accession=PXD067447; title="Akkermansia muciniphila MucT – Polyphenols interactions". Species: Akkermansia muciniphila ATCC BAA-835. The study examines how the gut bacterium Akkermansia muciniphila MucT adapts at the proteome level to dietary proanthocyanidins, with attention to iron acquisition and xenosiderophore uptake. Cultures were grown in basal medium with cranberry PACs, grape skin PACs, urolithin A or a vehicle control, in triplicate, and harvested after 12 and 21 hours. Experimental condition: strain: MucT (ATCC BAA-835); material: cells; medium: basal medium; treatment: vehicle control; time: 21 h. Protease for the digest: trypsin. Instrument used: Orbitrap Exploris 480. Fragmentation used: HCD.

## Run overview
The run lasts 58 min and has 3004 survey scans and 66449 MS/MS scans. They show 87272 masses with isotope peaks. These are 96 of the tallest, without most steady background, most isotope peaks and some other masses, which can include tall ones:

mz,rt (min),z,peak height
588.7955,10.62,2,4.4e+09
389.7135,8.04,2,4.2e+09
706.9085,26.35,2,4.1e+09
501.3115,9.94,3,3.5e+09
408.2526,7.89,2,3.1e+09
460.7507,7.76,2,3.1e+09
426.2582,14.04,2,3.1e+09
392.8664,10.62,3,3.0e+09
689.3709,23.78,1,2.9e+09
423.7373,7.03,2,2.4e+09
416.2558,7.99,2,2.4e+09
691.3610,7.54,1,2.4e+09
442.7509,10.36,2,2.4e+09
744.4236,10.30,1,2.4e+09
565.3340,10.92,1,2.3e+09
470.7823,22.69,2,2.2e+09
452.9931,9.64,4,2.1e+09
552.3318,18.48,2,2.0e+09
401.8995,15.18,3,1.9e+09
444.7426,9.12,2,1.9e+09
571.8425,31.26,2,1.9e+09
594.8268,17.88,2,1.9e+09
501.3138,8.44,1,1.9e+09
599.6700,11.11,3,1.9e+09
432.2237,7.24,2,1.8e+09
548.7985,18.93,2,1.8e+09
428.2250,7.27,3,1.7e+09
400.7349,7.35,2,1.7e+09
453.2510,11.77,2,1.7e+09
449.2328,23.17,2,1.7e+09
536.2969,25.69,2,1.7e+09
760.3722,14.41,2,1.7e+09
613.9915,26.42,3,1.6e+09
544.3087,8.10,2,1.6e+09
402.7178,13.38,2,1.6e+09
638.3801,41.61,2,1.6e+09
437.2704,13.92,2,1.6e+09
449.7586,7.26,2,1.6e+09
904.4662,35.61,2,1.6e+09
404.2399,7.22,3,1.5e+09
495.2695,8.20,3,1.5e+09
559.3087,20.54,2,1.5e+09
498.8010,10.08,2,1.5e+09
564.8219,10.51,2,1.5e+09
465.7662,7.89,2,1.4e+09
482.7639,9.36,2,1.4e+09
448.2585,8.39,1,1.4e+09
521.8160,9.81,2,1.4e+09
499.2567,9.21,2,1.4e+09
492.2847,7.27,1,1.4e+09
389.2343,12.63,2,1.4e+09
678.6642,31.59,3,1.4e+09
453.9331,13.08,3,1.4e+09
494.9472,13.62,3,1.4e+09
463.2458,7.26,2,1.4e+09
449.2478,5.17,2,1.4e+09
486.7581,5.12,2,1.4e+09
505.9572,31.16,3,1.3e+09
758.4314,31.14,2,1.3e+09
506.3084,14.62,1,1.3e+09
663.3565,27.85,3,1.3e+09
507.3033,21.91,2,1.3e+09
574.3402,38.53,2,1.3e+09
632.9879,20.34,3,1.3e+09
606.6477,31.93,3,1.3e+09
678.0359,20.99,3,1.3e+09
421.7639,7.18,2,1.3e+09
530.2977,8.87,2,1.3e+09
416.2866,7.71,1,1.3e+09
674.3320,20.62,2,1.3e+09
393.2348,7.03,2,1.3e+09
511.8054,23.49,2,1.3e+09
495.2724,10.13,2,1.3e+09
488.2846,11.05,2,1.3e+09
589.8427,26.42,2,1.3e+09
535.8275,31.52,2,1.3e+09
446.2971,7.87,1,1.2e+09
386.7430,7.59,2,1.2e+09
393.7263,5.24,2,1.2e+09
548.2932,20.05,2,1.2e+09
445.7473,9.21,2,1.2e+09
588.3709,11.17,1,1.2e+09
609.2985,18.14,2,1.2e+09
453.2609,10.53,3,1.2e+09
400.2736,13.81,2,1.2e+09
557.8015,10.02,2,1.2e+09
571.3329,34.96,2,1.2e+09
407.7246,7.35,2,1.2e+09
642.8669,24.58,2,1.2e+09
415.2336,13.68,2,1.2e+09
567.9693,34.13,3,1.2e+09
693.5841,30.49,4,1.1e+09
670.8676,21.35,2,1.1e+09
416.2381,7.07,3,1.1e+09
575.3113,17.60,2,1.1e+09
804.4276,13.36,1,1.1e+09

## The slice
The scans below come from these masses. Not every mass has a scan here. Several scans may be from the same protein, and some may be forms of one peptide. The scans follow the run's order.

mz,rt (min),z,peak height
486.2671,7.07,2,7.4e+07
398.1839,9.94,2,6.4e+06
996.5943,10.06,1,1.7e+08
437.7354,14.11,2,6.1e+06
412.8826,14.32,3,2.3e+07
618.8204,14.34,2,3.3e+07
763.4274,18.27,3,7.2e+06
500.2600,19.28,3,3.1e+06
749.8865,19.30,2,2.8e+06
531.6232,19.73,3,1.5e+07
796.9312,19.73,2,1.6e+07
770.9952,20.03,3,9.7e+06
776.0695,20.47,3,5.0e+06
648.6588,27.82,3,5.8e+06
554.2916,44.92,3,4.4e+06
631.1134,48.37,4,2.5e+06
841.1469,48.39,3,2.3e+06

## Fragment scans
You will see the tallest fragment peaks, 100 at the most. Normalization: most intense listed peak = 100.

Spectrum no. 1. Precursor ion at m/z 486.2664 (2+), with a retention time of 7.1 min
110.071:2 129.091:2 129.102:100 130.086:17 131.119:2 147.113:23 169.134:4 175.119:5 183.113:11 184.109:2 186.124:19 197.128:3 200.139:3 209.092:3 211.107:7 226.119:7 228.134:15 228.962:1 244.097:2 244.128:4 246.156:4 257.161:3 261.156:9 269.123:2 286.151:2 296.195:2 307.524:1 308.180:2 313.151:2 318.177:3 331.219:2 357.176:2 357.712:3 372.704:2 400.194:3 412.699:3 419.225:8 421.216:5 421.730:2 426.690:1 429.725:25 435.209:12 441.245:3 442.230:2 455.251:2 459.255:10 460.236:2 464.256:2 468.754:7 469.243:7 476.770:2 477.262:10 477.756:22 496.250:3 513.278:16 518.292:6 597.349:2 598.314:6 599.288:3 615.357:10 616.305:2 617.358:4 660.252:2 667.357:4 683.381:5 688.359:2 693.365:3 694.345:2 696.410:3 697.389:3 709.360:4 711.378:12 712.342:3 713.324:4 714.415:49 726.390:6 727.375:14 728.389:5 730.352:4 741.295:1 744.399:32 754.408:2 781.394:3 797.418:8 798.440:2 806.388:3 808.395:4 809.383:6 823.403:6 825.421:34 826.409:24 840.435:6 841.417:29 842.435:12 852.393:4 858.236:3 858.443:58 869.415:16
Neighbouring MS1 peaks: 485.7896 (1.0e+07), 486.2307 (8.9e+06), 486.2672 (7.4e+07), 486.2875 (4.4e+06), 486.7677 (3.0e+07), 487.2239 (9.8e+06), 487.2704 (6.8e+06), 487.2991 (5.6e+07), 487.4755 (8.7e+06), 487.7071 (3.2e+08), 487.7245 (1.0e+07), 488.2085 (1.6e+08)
Ions assigned:
- y1 +K, 147.113
- y2 +N, 261.156
- y4 +PT, 459.255
- y5 +R, 615.357
- y5++, 308.180
- y6 +E, 744.399
- y6++, 372.704
- y7 +N, 858.443
- y7++, 429.725
- b2 +LN, 228.134
- b3 +E, 357.176
- b4 +R, 513.278
- b6 +PT, 711.378
- b7 +N, 825.421
- y1-H2O, 129.102
- y1-NH3, 130.086
- y2-NH3, 244.128
- y4-H2O, 441.245
- y4-NH3, 442.230
- y5-H2O, 597.349
- y6-H2O, 726.390
- y6-NH3, 727.375
- y7-H2O, 840.435
- y7-NH3, 841.417
- y7-NH3++, 421.216
- b2-NH3, 211.107
- b4-NH3, 496.250
- b6-H2O, 693.365
- b6-NH3, 694.345
- b7-NH3, 808.395
- a2, 200.139
- a6, 683.381
- precursor-H2O++, 477.262
- precursor-NH3++, 477.756
- ER internal, 286.151
- PTN internal, 313.151
- NER internal, 400.194
Putative IDs:
  LNERPTNK - 99%
From: Biosynthetic arginine decarboxylase (speA, B2UM33)
Probably co-isolated: AGKPVVTGNK (2+, m/z 485.79): b3 257.161, y3 318.177, y4 419.225, y5 518.292, y6 617.358, y7 714.415

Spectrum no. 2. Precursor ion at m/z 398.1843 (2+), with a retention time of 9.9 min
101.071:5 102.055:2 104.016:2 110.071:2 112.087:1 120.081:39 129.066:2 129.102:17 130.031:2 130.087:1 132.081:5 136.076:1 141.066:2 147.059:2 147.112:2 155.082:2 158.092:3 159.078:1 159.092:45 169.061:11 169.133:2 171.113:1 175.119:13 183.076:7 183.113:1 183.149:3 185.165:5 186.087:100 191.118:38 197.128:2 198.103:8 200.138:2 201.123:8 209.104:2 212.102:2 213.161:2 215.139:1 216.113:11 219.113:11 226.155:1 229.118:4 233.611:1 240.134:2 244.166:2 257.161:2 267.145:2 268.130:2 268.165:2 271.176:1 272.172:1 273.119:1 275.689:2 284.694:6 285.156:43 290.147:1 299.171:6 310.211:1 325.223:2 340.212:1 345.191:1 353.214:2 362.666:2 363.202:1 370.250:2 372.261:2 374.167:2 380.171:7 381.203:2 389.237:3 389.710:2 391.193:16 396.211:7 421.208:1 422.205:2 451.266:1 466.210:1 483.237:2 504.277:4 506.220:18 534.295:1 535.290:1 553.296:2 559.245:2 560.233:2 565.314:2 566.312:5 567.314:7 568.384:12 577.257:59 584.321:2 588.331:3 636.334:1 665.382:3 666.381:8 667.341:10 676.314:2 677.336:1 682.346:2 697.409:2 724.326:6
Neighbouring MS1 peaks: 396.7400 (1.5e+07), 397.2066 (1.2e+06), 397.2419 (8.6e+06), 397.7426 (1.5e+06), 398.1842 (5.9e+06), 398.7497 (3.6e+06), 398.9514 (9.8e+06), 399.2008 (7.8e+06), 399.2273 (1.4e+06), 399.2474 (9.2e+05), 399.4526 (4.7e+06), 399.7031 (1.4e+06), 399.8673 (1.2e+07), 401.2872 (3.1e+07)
Ions assigned:
- y1 +R, 175.119
- y3 +TD, 391.193
- y5 +AD, 577.257
- y6 +F, 724.326
- y6++, 362.666
- b2 +AF, 219.113
- b3 +A, 290.147
- b5 +DT, 506.220
- y1-NH3, 158.092
- y2-NH3, 273.119
- y3-NH3, 374.167
- y5-H2O, 559.245
- y5-NH3, 560.233
- a2, 191.118
- imm(R-NH3), 112.087
- imm(F), 120.081
Putative IDs:
  AFADTDR - 99%
From: Biosynthetic arginine decarboxylase (speA, B2UM33)

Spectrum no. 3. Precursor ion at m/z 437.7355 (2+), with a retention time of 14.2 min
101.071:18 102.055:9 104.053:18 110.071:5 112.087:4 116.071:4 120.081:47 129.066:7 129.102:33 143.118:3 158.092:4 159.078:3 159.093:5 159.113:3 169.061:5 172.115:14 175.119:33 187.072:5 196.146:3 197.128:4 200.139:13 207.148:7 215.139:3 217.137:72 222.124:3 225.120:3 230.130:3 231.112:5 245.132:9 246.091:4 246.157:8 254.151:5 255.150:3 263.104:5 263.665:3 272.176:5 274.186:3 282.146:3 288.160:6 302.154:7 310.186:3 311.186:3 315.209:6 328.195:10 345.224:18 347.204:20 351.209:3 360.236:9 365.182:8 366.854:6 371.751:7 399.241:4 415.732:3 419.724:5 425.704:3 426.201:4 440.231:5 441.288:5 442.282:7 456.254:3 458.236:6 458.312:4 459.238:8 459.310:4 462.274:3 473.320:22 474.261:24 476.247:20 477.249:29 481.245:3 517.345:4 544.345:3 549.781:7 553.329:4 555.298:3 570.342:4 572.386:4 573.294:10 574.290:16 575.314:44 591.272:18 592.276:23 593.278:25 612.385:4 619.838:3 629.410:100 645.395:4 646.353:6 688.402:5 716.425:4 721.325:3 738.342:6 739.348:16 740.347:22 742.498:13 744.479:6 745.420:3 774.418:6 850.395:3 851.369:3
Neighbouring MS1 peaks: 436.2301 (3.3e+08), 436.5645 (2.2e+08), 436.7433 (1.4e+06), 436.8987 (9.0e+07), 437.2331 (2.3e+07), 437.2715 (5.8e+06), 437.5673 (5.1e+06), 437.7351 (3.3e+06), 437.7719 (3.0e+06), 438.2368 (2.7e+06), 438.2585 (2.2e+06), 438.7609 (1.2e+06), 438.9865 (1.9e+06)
Ions assigned:
- y1 +R, 175.119
- y2 +V, 274.186
- y3 +A, 345.224
- y4 +E, 474.261
- y5 +T, 575.314
- y5++, 288.160
- y6 +L, 688.402
- y7 +G, 745.420
- b2 +EG, 187.072
- y1-NH3, 158.092
- y3-NH3, 328.195
- y4-H2O, 456.254
- b2-H2O, 169.061
- b3-H2O, 282.146
- a1, 102.055
- a2, 159.078
- imm(R-NH3), 112.087
Putative IDs:
  EGLTEAVR - 99%
From: Biosynthetic arginine decarboxylase (speA, B2UM33)
Probably co-isolated: AKQIQFDETAR (3+, m/z 436.23): b2 200.139, y2 246.157, y3 347.204, y4 476.247, y5 591.272, y6 738.342

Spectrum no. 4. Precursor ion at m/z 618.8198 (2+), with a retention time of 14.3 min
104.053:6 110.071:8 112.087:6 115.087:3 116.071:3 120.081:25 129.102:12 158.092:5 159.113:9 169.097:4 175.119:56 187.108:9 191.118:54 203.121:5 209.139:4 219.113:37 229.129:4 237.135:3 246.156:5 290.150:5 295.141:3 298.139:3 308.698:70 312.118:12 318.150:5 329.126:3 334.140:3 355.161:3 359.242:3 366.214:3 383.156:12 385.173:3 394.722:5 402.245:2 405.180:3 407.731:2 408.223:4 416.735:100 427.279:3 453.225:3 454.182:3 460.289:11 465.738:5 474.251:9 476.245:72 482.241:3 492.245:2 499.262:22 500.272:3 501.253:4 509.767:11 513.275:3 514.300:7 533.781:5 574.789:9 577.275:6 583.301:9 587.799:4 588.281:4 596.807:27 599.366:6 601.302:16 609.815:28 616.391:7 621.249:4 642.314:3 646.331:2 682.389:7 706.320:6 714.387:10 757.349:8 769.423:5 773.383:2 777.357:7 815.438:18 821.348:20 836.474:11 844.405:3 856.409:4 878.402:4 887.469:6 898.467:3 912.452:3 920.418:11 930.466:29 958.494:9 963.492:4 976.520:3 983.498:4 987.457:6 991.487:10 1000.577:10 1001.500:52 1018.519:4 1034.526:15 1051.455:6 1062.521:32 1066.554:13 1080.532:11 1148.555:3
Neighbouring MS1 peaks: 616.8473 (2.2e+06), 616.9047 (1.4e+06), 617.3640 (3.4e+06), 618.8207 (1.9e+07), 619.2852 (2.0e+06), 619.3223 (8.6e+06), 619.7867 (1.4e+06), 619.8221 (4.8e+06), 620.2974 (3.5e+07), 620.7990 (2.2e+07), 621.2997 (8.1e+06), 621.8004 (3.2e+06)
Against scan 2, this peptide measures about 441.27 Da heavier. Recurring here: scan 2's b2, b3 and y1. Shifted by that mass, divided by the ion's charge: scan 2's y5 to 1018.519 (y9 here), y6++ to 583.301 (y10++ here).
Ions assigned:
- y1 +R, 175.119
- y2 +A, 246.156
- y3 +L, 359.242
- y4 +T, 460.289
- y5 +R, 616.391
- y5++, 308.698
- y6++ +D, 366.214
- y7++ +T, 416.735
- y8++ +D, 474.251
- y9 +A, 1018.519
- y9++, 509.767
- y10++ +F, 583.301
- b2 +AF, 219.113
- b3 +A, 290.150
- b4 +D, 405.180
- b6 +TD, 621.249
- b7 +R, 777.357
- b8 +T, 878.402
- b9 +L, 991.487
- b10 +A, 1062.521
- y1-NH3, 158.092
- y2-NH3, 229.129
- y5-NH3, 599.366
- y6-NH3, 714.387
- y7-NH3, 815.438
- y7-H2O++, 407.731
- y7-NH3++, 408.223
- y8-NH3, 930.466
- y8-NH3++, 465.738
- y9-NH3, 1001.500
- y9-NH3++, 501.253
- y10-NH3++, 574.789
- a2, 191.118
- a9, 963.492
- a10, 1034.526
- precursor-H2O++, 609.815
- FAD internal, 334.140
- imm(R-NH3), 112.087
- imm(F), 120.081
Putative IDs:
  AFADTDRTLAR - 99%
From: Biosynthetic arginine decarboxylase (speA, B2UM33)
Probably co-isolated: SVMVDEGPTM[+15.9949]R (2+, m/z 619.28): b2 187.108, b3 318.150, y5 577.275, y6 706.320, y7 821.348, y8 920.418, y9 1051.455

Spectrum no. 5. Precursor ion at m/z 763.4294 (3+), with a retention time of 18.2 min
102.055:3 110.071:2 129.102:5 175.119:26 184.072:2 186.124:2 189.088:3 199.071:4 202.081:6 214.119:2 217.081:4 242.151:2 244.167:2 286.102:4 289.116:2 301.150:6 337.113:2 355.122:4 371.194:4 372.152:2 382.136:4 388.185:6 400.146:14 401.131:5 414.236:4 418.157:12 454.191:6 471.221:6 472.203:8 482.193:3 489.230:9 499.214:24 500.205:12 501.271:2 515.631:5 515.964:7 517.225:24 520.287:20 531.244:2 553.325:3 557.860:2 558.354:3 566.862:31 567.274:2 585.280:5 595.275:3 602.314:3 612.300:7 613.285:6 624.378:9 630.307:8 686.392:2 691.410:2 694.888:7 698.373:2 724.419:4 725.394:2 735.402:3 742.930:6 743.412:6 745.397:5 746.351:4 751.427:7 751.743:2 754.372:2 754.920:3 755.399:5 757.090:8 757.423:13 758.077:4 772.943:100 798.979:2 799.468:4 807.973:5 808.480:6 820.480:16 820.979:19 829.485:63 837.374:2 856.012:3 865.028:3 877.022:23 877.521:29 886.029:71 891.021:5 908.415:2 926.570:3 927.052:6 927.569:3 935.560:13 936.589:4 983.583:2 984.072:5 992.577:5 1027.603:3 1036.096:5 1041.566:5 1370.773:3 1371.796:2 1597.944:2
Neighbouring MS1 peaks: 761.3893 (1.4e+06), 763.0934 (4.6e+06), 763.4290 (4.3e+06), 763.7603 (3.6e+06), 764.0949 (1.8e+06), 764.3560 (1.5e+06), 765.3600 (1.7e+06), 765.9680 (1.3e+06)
Ions assigned: no assignments
Putative IDs: unidentified

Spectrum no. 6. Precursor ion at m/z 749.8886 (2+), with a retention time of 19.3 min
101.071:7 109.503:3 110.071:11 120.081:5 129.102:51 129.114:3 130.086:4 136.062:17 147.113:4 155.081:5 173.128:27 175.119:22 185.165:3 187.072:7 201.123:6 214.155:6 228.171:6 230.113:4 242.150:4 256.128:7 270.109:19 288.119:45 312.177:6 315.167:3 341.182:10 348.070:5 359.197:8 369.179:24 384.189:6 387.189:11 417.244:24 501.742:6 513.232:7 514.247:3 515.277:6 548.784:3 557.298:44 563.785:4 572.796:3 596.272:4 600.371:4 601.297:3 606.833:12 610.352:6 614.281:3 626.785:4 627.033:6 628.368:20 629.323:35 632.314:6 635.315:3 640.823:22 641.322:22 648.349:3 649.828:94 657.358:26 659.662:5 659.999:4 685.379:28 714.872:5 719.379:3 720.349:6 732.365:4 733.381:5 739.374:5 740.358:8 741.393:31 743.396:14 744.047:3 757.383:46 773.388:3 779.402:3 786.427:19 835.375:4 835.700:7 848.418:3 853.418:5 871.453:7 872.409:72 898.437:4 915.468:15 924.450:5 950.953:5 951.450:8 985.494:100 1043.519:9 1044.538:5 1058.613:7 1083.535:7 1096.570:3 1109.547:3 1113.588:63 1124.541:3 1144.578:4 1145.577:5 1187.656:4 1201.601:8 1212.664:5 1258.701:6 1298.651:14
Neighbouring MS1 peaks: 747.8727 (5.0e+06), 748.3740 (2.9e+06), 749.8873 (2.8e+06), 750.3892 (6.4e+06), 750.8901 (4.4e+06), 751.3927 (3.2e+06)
Ions assigned:
- y1 +R, 175.119
- y2 +H, 312.177
- y5 +PYI, 685.379
- y6 +T, 786.427
- y7 +E, 915.468
- y8 +Q, 1043.519
- y9 +T, 1144.578
- y9++, 572.796
- y10 +G, 1201.601
- y10++, 601.297
- y11 +P, 1298.651
- y11++, 649.828
- b2 +SI, 201.123
- y7-NH3, 898.437
- y9-H2O++, 563.785
- y11-H2O++, 640.823
- y11-NH3++, 641.322
- a2, 173.128
- PGT internal, 256.128
- PGTQ internal, 384.189
- PGTQE internal, 513.232
- PGTQET internal, 614.281
- imm(Q), 101.071
- imm(H), 110.071
- imm(R), 129.114
- y9 iso1, 1145.577
Putative IDs:
  SIPGTQETPYIHR - 99%
From: CN hydrolase domain-containing protein (Amuc_0158, B2ULV8)

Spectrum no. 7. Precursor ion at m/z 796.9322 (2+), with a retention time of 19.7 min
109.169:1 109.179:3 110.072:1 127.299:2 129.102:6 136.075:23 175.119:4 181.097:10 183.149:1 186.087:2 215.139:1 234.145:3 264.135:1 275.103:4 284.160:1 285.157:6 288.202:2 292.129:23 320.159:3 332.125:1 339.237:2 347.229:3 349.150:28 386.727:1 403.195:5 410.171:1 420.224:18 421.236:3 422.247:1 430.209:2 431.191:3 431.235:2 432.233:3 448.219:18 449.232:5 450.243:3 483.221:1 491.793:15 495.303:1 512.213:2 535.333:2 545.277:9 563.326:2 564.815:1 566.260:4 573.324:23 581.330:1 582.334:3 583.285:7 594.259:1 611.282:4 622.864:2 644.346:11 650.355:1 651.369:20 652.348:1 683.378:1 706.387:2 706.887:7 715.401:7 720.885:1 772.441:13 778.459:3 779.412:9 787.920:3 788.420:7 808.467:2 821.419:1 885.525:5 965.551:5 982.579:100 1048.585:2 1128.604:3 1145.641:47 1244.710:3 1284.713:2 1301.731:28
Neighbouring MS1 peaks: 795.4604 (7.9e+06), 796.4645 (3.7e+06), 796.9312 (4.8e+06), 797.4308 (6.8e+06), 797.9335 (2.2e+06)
Ions assigned:
- y1 +R, 175.119
- y3 +QQ, 431.235
- y4 +N, 545.277
- y5 +V, 644.346
- y6 +K, 772.441
- y6++, 386.727
- y7 +I, 885.525
- y8 +P, 982.579
- y8++, 491.793
- y9 +Y, 1145.641
- y9++, 573.324
- y10 +V, 1244.710
- y10++, 622.864
- y11 +G, 1301.731
- y11++, 651.369
- y12++ +Q, 715.401
- b2 +YQ, 292.129
- b3 +G, 349.150
- b4 +V, 448.219
- b5 +Y, 611.282
- b7 +PI, 821.419
- b9 +KV, 1048.585
- y8-NH3, 965.551
- y9-NH3++, 564.815
- y11-NH3, 1284.713
- y12-NH3++, 706.887
- b2-NH3, 275.103
- b3-NH3, 332.125
- b4-H2O, 430.209
- b4-NH3, 431.191
- b5-NH3, 594.259
- a2, 264.135
- a4, 420.224
- a5, 583.285
- precursor-H2O++, 787.920
- precursor-NH3++, 788.420
- QG internal, 186.087
- QGV internal, 285.157
- GVY internal, 320.159
- PIK internal, 339.237
- imm(Y), 136.075
Putative IDs:
  YQGVYPIKVNQQR - 99%
From: Biosynthetic arginine decarboxylase (speA, B2UM33)

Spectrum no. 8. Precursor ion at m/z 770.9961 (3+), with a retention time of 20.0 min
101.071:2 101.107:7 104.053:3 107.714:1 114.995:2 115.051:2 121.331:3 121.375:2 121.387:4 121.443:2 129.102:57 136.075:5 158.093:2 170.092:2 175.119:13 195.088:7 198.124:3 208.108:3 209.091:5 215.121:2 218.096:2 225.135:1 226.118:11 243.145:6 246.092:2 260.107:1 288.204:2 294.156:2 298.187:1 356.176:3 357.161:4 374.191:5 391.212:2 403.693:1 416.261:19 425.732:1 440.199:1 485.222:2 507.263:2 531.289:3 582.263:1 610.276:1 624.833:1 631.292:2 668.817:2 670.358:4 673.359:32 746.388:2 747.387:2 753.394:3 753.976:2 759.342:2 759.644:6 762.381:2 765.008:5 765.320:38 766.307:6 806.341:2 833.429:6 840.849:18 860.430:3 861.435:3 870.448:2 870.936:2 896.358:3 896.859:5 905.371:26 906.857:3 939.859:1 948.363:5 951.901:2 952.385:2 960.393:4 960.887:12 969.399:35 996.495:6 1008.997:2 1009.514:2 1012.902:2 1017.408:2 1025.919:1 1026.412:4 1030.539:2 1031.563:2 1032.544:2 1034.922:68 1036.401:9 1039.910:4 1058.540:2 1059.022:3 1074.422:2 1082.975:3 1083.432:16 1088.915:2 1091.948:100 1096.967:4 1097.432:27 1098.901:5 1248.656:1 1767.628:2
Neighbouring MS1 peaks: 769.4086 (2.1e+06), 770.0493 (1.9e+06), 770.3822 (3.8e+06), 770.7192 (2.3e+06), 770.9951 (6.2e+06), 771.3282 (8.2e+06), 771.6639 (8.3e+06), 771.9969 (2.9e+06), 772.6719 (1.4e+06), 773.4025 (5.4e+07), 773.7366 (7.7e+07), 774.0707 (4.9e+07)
Ions assigned:
- y1 +R, 175.119
- y2 +L, 288.204
- y3 +Q, 416.261
- y4 +D, 531.289
- y6++ +YR, 425.732
- y7++ +Y, 507.263
- y16++, 1034.922
- y17++ +N, 1091.948
- b2 +KN, 243.145
- b15++, 948.363
- y1-NH3, 158.093
- y5-NH3, 670.358
- y6-NH3, 833.429
- y7-NH3, 996.495
- y16-H2O++, 1025.919
- y16-NH3++, 1026.412
- y17-NH3++, 1083.432
- b2-H2O, 225.135
- b2-NH3, 226.118
- b15-NH3++, 939.859
- a1, 101.107
- precursor-NH3+++, 765.320
- imm(Q), 101.071
- imm(M), 104.053
- imm(Y), 136.075
Putative IDs:
  KNM[+15.9949]QE[-18.0106]CYNDACYYRDQLR - 20%
  KNM[+15.9949]QECYND[-18.0106]ACYYRDQLR - 20%
  something else - 60%
Same sequence; the site is what is uncertain.
From: Biosynthetic arginine decarboxylase (speA, B2UM33), if the peptide is right

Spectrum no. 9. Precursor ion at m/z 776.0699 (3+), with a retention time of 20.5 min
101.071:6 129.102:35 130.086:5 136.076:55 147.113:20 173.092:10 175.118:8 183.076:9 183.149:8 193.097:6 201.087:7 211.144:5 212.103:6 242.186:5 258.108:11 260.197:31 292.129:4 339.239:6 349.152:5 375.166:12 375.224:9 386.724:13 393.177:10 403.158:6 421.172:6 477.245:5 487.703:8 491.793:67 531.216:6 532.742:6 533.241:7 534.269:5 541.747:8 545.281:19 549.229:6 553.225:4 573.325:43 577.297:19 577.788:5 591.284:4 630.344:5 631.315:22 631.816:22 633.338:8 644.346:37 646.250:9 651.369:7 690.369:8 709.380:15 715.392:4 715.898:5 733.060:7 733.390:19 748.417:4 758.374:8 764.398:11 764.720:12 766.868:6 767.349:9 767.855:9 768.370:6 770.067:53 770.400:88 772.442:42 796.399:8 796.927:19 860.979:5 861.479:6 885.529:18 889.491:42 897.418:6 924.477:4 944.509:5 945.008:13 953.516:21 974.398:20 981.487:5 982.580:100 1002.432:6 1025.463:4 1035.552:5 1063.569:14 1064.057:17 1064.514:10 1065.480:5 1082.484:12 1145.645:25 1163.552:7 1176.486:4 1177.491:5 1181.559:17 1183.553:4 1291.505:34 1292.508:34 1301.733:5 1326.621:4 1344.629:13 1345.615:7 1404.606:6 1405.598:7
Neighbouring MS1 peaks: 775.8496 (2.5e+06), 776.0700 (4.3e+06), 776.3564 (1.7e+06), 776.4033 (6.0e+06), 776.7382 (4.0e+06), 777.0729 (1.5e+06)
Against scan 7, this peptide measures about 733.34 Da heavier. Recurring here: that scan's y7, y8, y8++, y9, y9++, y11, y11++ and y12++. Moved by the same mass: scan 7's b2 to 1025.463 (b9 here), b3 to 1082.484 (b10 here), b4 to 1181.559 (b11 here), b5 to 1344.629 (b12 here).
Ions assigned:
- y1 +R, 175.118
- y4 +NQQ, 545.281
- y5 +V, 644.346
- y6 +K, 772.442
- y6++, 386.724
- y7 +I, 885.529
- y8 +P, 982.580
- y8++, 491.793
- y9 +Y, 1145.645
- y9++, 573.325
- y11 +GV, 1301.733
- y11++, 651.369
- y12++ +Q, 715.392
- y13++ +Y, 796.927
- y14++ +K, 860.979
- y15++ +G, 889.491
- y16++ +Q, 953.516
- y17+++ +Y, 690.369
- y18++ +G, 1063.569
- y18+++, 709.380
- y19+++ +A, 733.060
- b2 +EA, 201.087
- b3 +G, 258.108
- b4 +Y, 421.172
- b5 +Q, 549.229
- b8 +GKY, 897.418
- b9 +Q, 1025.463
- b10 +G, 1082.484
- b10++, 541.747
- b11 +V, 1181.559
- b11++, 591.284
- b12 +Y, 1344.629
- y16-NH3++, 945.008
- b2-H2O, 183.076
- b4-H2O, 403.158
- b5-H2O, 531.216
- b10-H2O++, 532.742
- b10-NH3++, 533.241
- b11-H2O, 1163.552
- b12-H2O, 1326.621
- a2, 173.092
- a4, 393.177
- precursor-H2O+++, 770.067
- precursor-NH3+++, 770.400
- PI-CO internal, 183.149
- PI internal, 211.144
- IK internal, 242.186
- YQ internal, 292.129
- PIK internal, 339.239
- GYQ internal, 349.152
- YQGK internal, 477.245
- imm(Q), 101.071
- imm(Y), 136.076
- y12++ iso1, 715.898
- y14++ iso1, 861.479
Putative IDs:
  EAGYQGKYQGVYPIKVNQQR - 99%
From: Biosynthetic arginine decarboxylase (speA, B2UM33)

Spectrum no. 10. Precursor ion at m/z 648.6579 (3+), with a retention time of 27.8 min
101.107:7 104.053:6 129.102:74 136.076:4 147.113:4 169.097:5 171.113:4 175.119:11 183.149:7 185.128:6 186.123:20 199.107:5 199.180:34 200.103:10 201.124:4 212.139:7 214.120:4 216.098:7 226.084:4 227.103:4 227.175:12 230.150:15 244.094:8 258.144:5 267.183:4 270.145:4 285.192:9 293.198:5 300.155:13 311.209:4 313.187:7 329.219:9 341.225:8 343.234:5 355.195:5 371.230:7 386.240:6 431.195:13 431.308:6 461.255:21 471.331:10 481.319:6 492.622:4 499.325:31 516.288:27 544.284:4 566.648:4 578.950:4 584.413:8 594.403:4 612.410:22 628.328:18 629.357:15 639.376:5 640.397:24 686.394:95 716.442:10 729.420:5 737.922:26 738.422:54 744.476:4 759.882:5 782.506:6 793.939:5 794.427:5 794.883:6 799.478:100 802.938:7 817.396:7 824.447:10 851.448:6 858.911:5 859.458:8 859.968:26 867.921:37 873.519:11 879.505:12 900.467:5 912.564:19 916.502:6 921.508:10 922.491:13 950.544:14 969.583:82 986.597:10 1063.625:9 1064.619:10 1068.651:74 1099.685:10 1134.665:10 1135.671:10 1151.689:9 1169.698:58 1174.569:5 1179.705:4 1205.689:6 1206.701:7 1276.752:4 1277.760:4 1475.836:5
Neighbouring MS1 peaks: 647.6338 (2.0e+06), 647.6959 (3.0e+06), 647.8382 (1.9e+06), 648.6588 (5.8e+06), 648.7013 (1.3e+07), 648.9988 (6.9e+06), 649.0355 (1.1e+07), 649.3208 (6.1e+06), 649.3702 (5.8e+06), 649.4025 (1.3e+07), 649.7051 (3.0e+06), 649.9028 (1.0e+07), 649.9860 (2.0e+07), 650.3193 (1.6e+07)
Ions assigned:
- y1 +K, 147.113
- y6, 628.328
- y8 +PV, 824.447
- y9 +P, 921.508
- y9++, 461.255
- y1-H2O, 129.102
- y2-H2O, 258.144
- y3-H2O, 355.195
- imm(K), 101.107
- imm(M), 104.053
Putative IDs:
  MKFPDAMTTPPVPASPEK - 60%
  something else - 40%
From: Glycosyl transferase family 8 (Amuc_0939, B2UQN6), if the peptide is right
Probably co-isolated: KTVGIIGLGNIGR (2+, m/z 649.40): y1 175.119, b2 230.150, b3 329.219, b4 386.240, b5 499.325, y5 516.288, b6 612.410, y7 686.394, y8 799.478, y9 912.564, y10 969.583, y11 1068.651, y12 1169.698

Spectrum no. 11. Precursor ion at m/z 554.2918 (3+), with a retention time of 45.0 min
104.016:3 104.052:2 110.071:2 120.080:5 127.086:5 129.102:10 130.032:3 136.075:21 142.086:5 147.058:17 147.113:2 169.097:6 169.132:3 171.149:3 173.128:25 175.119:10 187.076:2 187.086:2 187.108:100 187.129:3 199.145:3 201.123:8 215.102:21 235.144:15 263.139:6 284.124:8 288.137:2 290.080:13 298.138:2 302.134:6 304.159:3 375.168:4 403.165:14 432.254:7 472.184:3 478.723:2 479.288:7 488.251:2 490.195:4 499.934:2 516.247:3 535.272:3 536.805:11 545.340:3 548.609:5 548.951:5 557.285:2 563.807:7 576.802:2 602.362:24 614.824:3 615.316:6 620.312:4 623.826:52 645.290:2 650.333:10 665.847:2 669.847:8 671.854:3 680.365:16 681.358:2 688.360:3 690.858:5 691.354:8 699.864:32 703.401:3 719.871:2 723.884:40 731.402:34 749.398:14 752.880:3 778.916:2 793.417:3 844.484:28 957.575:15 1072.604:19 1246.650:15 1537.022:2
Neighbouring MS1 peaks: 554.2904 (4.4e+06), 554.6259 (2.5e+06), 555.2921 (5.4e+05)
Ions assigned:
- y1 +R, 175.119
- y2 +E, 304.159
- y3 +K, 432.254
- y4 +L, 545.340
- y5 +G, 602.362
- y6 +E, 731.402
- y7 +L, 844.484
- y8 +L, 957.575
- y8++, 479.288
- y9 +D, 1072.604
- y9++, 536.805
- y10 +C[+71.0371], 1246.650
- y10++, 623.826
- y11++ +L, 680.365
- y12++ +S, 723.884
- b2 +DV, 215.102
- b3 +S, 302.134
- y10-H2O++, 614.824
- y10-NH3++, 615.316
- y11-NH3++, 671.854
- b3-H2O, 284.124
- a2, 187.108
- precursor-NH3+++, 548.609
- SL-CO internal, 173.128
- SL internal, 201.123
- LC[+71.0371] internal, 288.137
- C[+71.0371]D internal, 290.080
- SLC[+71.0371] internal, 375.168
- LC[+71.0371]D internal, 403.165
- SLC[+71.0371]D internal, 490.195
- LC[+71.0371]DL internal, 516.247
Putative IDs:
  DVSLC[+71.0371]DLLEGLKER - 90%
From: Biosynthetic arginine decarboxylase (speA, B2UM33)

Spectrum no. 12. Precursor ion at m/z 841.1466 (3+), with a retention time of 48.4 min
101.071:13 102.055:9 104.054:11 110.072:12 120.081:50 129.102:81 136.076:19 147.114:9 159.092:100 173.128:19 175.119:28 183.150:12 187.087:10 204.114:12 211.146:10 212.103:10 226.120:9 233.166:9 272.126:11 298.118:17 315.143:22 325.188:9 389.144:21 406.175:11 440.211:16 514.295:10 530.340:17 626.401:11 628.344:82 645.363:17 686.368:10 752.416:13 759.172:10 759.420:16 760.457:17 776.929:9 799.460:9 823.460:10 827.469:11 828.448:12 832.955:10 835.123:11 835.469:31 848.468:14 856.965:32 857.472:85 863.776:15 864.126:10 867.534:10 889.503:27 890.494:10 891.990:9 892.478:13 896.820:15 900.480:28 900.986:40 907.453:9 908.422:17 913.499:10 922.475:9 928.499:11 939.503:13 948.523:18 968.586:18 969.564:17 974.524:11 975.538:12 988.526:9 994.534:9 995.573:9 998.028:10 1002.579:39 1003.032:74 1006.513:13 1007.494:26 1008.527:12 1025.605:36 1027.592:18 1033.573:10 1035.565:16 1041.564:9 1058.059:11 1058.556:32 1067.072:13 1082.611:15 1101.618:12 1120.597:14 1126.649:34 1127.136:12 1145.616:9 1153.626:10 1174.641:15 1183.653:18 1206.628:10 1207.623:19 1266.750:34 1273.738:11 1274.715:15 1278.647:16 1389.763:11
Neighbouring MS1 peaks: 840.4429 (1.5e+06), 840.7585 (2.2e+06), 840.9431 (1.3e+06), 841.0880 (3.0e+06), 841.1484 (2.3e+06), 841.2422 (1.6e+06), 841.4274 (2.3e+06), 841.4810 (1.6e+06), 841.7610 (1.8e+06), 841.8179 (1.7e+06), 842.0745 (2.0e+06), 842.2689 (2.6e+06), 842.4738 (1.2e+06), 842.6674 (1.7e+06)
Ions assigned:
- y1 +R, 175.119
- y5, 626.401
- y8 +GLA, 867.534
- y10 +SQ, 1082.611
- y12 +AI, 1266.750
- b8++, 514.295
- b10++ +LD, 628.344
- b17++, 948.523
- y21-NH3++, 1174.641
- b17-H2O++, 939.503
- b18-NH3++, 988.526
- b20-NH3++, 1101.618
- precursor-NH3+++, 835.469
- imm(Q), 101.071
- imm(E), 102.055
- imm(F), 120.081
Putative IDs:
  RLPVFREELDAISQGLAPLLQR - 90%
From: Glycosyl transferase family 8 (Amuc_0939, B2UQN6)
Probably co-isolated: SDWQGFSPLNDFTGPLLDNLKR (3+, m/z 840.76): b3 389.144, y4 530.340, y8 968.586, y9 1025.605

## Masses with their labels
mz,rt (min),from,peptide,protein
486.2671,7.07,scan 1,LNERPTNK,speA
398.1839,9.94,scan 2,AFADTDR,speA
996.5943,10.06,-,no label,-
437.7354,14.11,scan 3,EGLTEAVR,speA
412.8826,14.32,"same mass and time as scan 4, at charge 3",AFADTDRTLAR,speA
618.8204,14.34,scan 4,AFADTDRTLAR,speA
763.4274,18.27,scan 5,no label,-
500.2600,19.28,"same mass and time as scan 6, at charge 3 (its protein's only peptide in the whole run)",SIPGTQETPYIHR,CN hydrolase domain-containing protein (B2ULV8) (rests on one peptide)
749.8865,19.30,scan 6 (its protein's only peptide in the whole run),SIPGTQETPYIHR,CN hydrolase domain-containing protein (B2ULV8) (rests on one peptide)
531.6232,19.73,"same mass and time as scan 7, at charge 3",YQGVYPIKVNQQR,speA
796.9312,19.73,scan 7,YQGVYPIKVNQQR,speA
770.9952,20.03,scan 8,KNM[+15.9949]QE[-18.0106]CYNDACYYRDQLR (only a guess),"speA, if the peptide is right"
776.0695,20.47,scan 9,EAGYQGKYQGVYPIKVNQQR,speA
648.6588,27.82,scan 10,MKFPDAMTTPPVPASPEK (uncertain),"Glycosyl transferase family 8 (B2UQN6), if the peptide is right"
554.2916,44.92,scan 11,DVSLC[+71.0371]DLLEGLKER,speA
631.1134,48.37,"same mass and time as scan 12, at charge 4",RLPVFREELDAISQGLAPLLQR,Glycosyl transferase family 8 (B2UQN6)
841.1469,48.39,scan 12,RLPVFREELDAISQGLAPLLQR,Glycosyl transferase family 8 (B2UQN6)

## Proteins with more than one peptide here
- Scans 1, 2, 3, 4, 7, 9 and 11: 7 peptides of Biosynthetic arginine decarboxylase (speA, B2UM33). These scans cover residues 55-68, 99-118, 273-280, 389-399 and 497-504 of its 645 residues. Scan 8 may belong here too.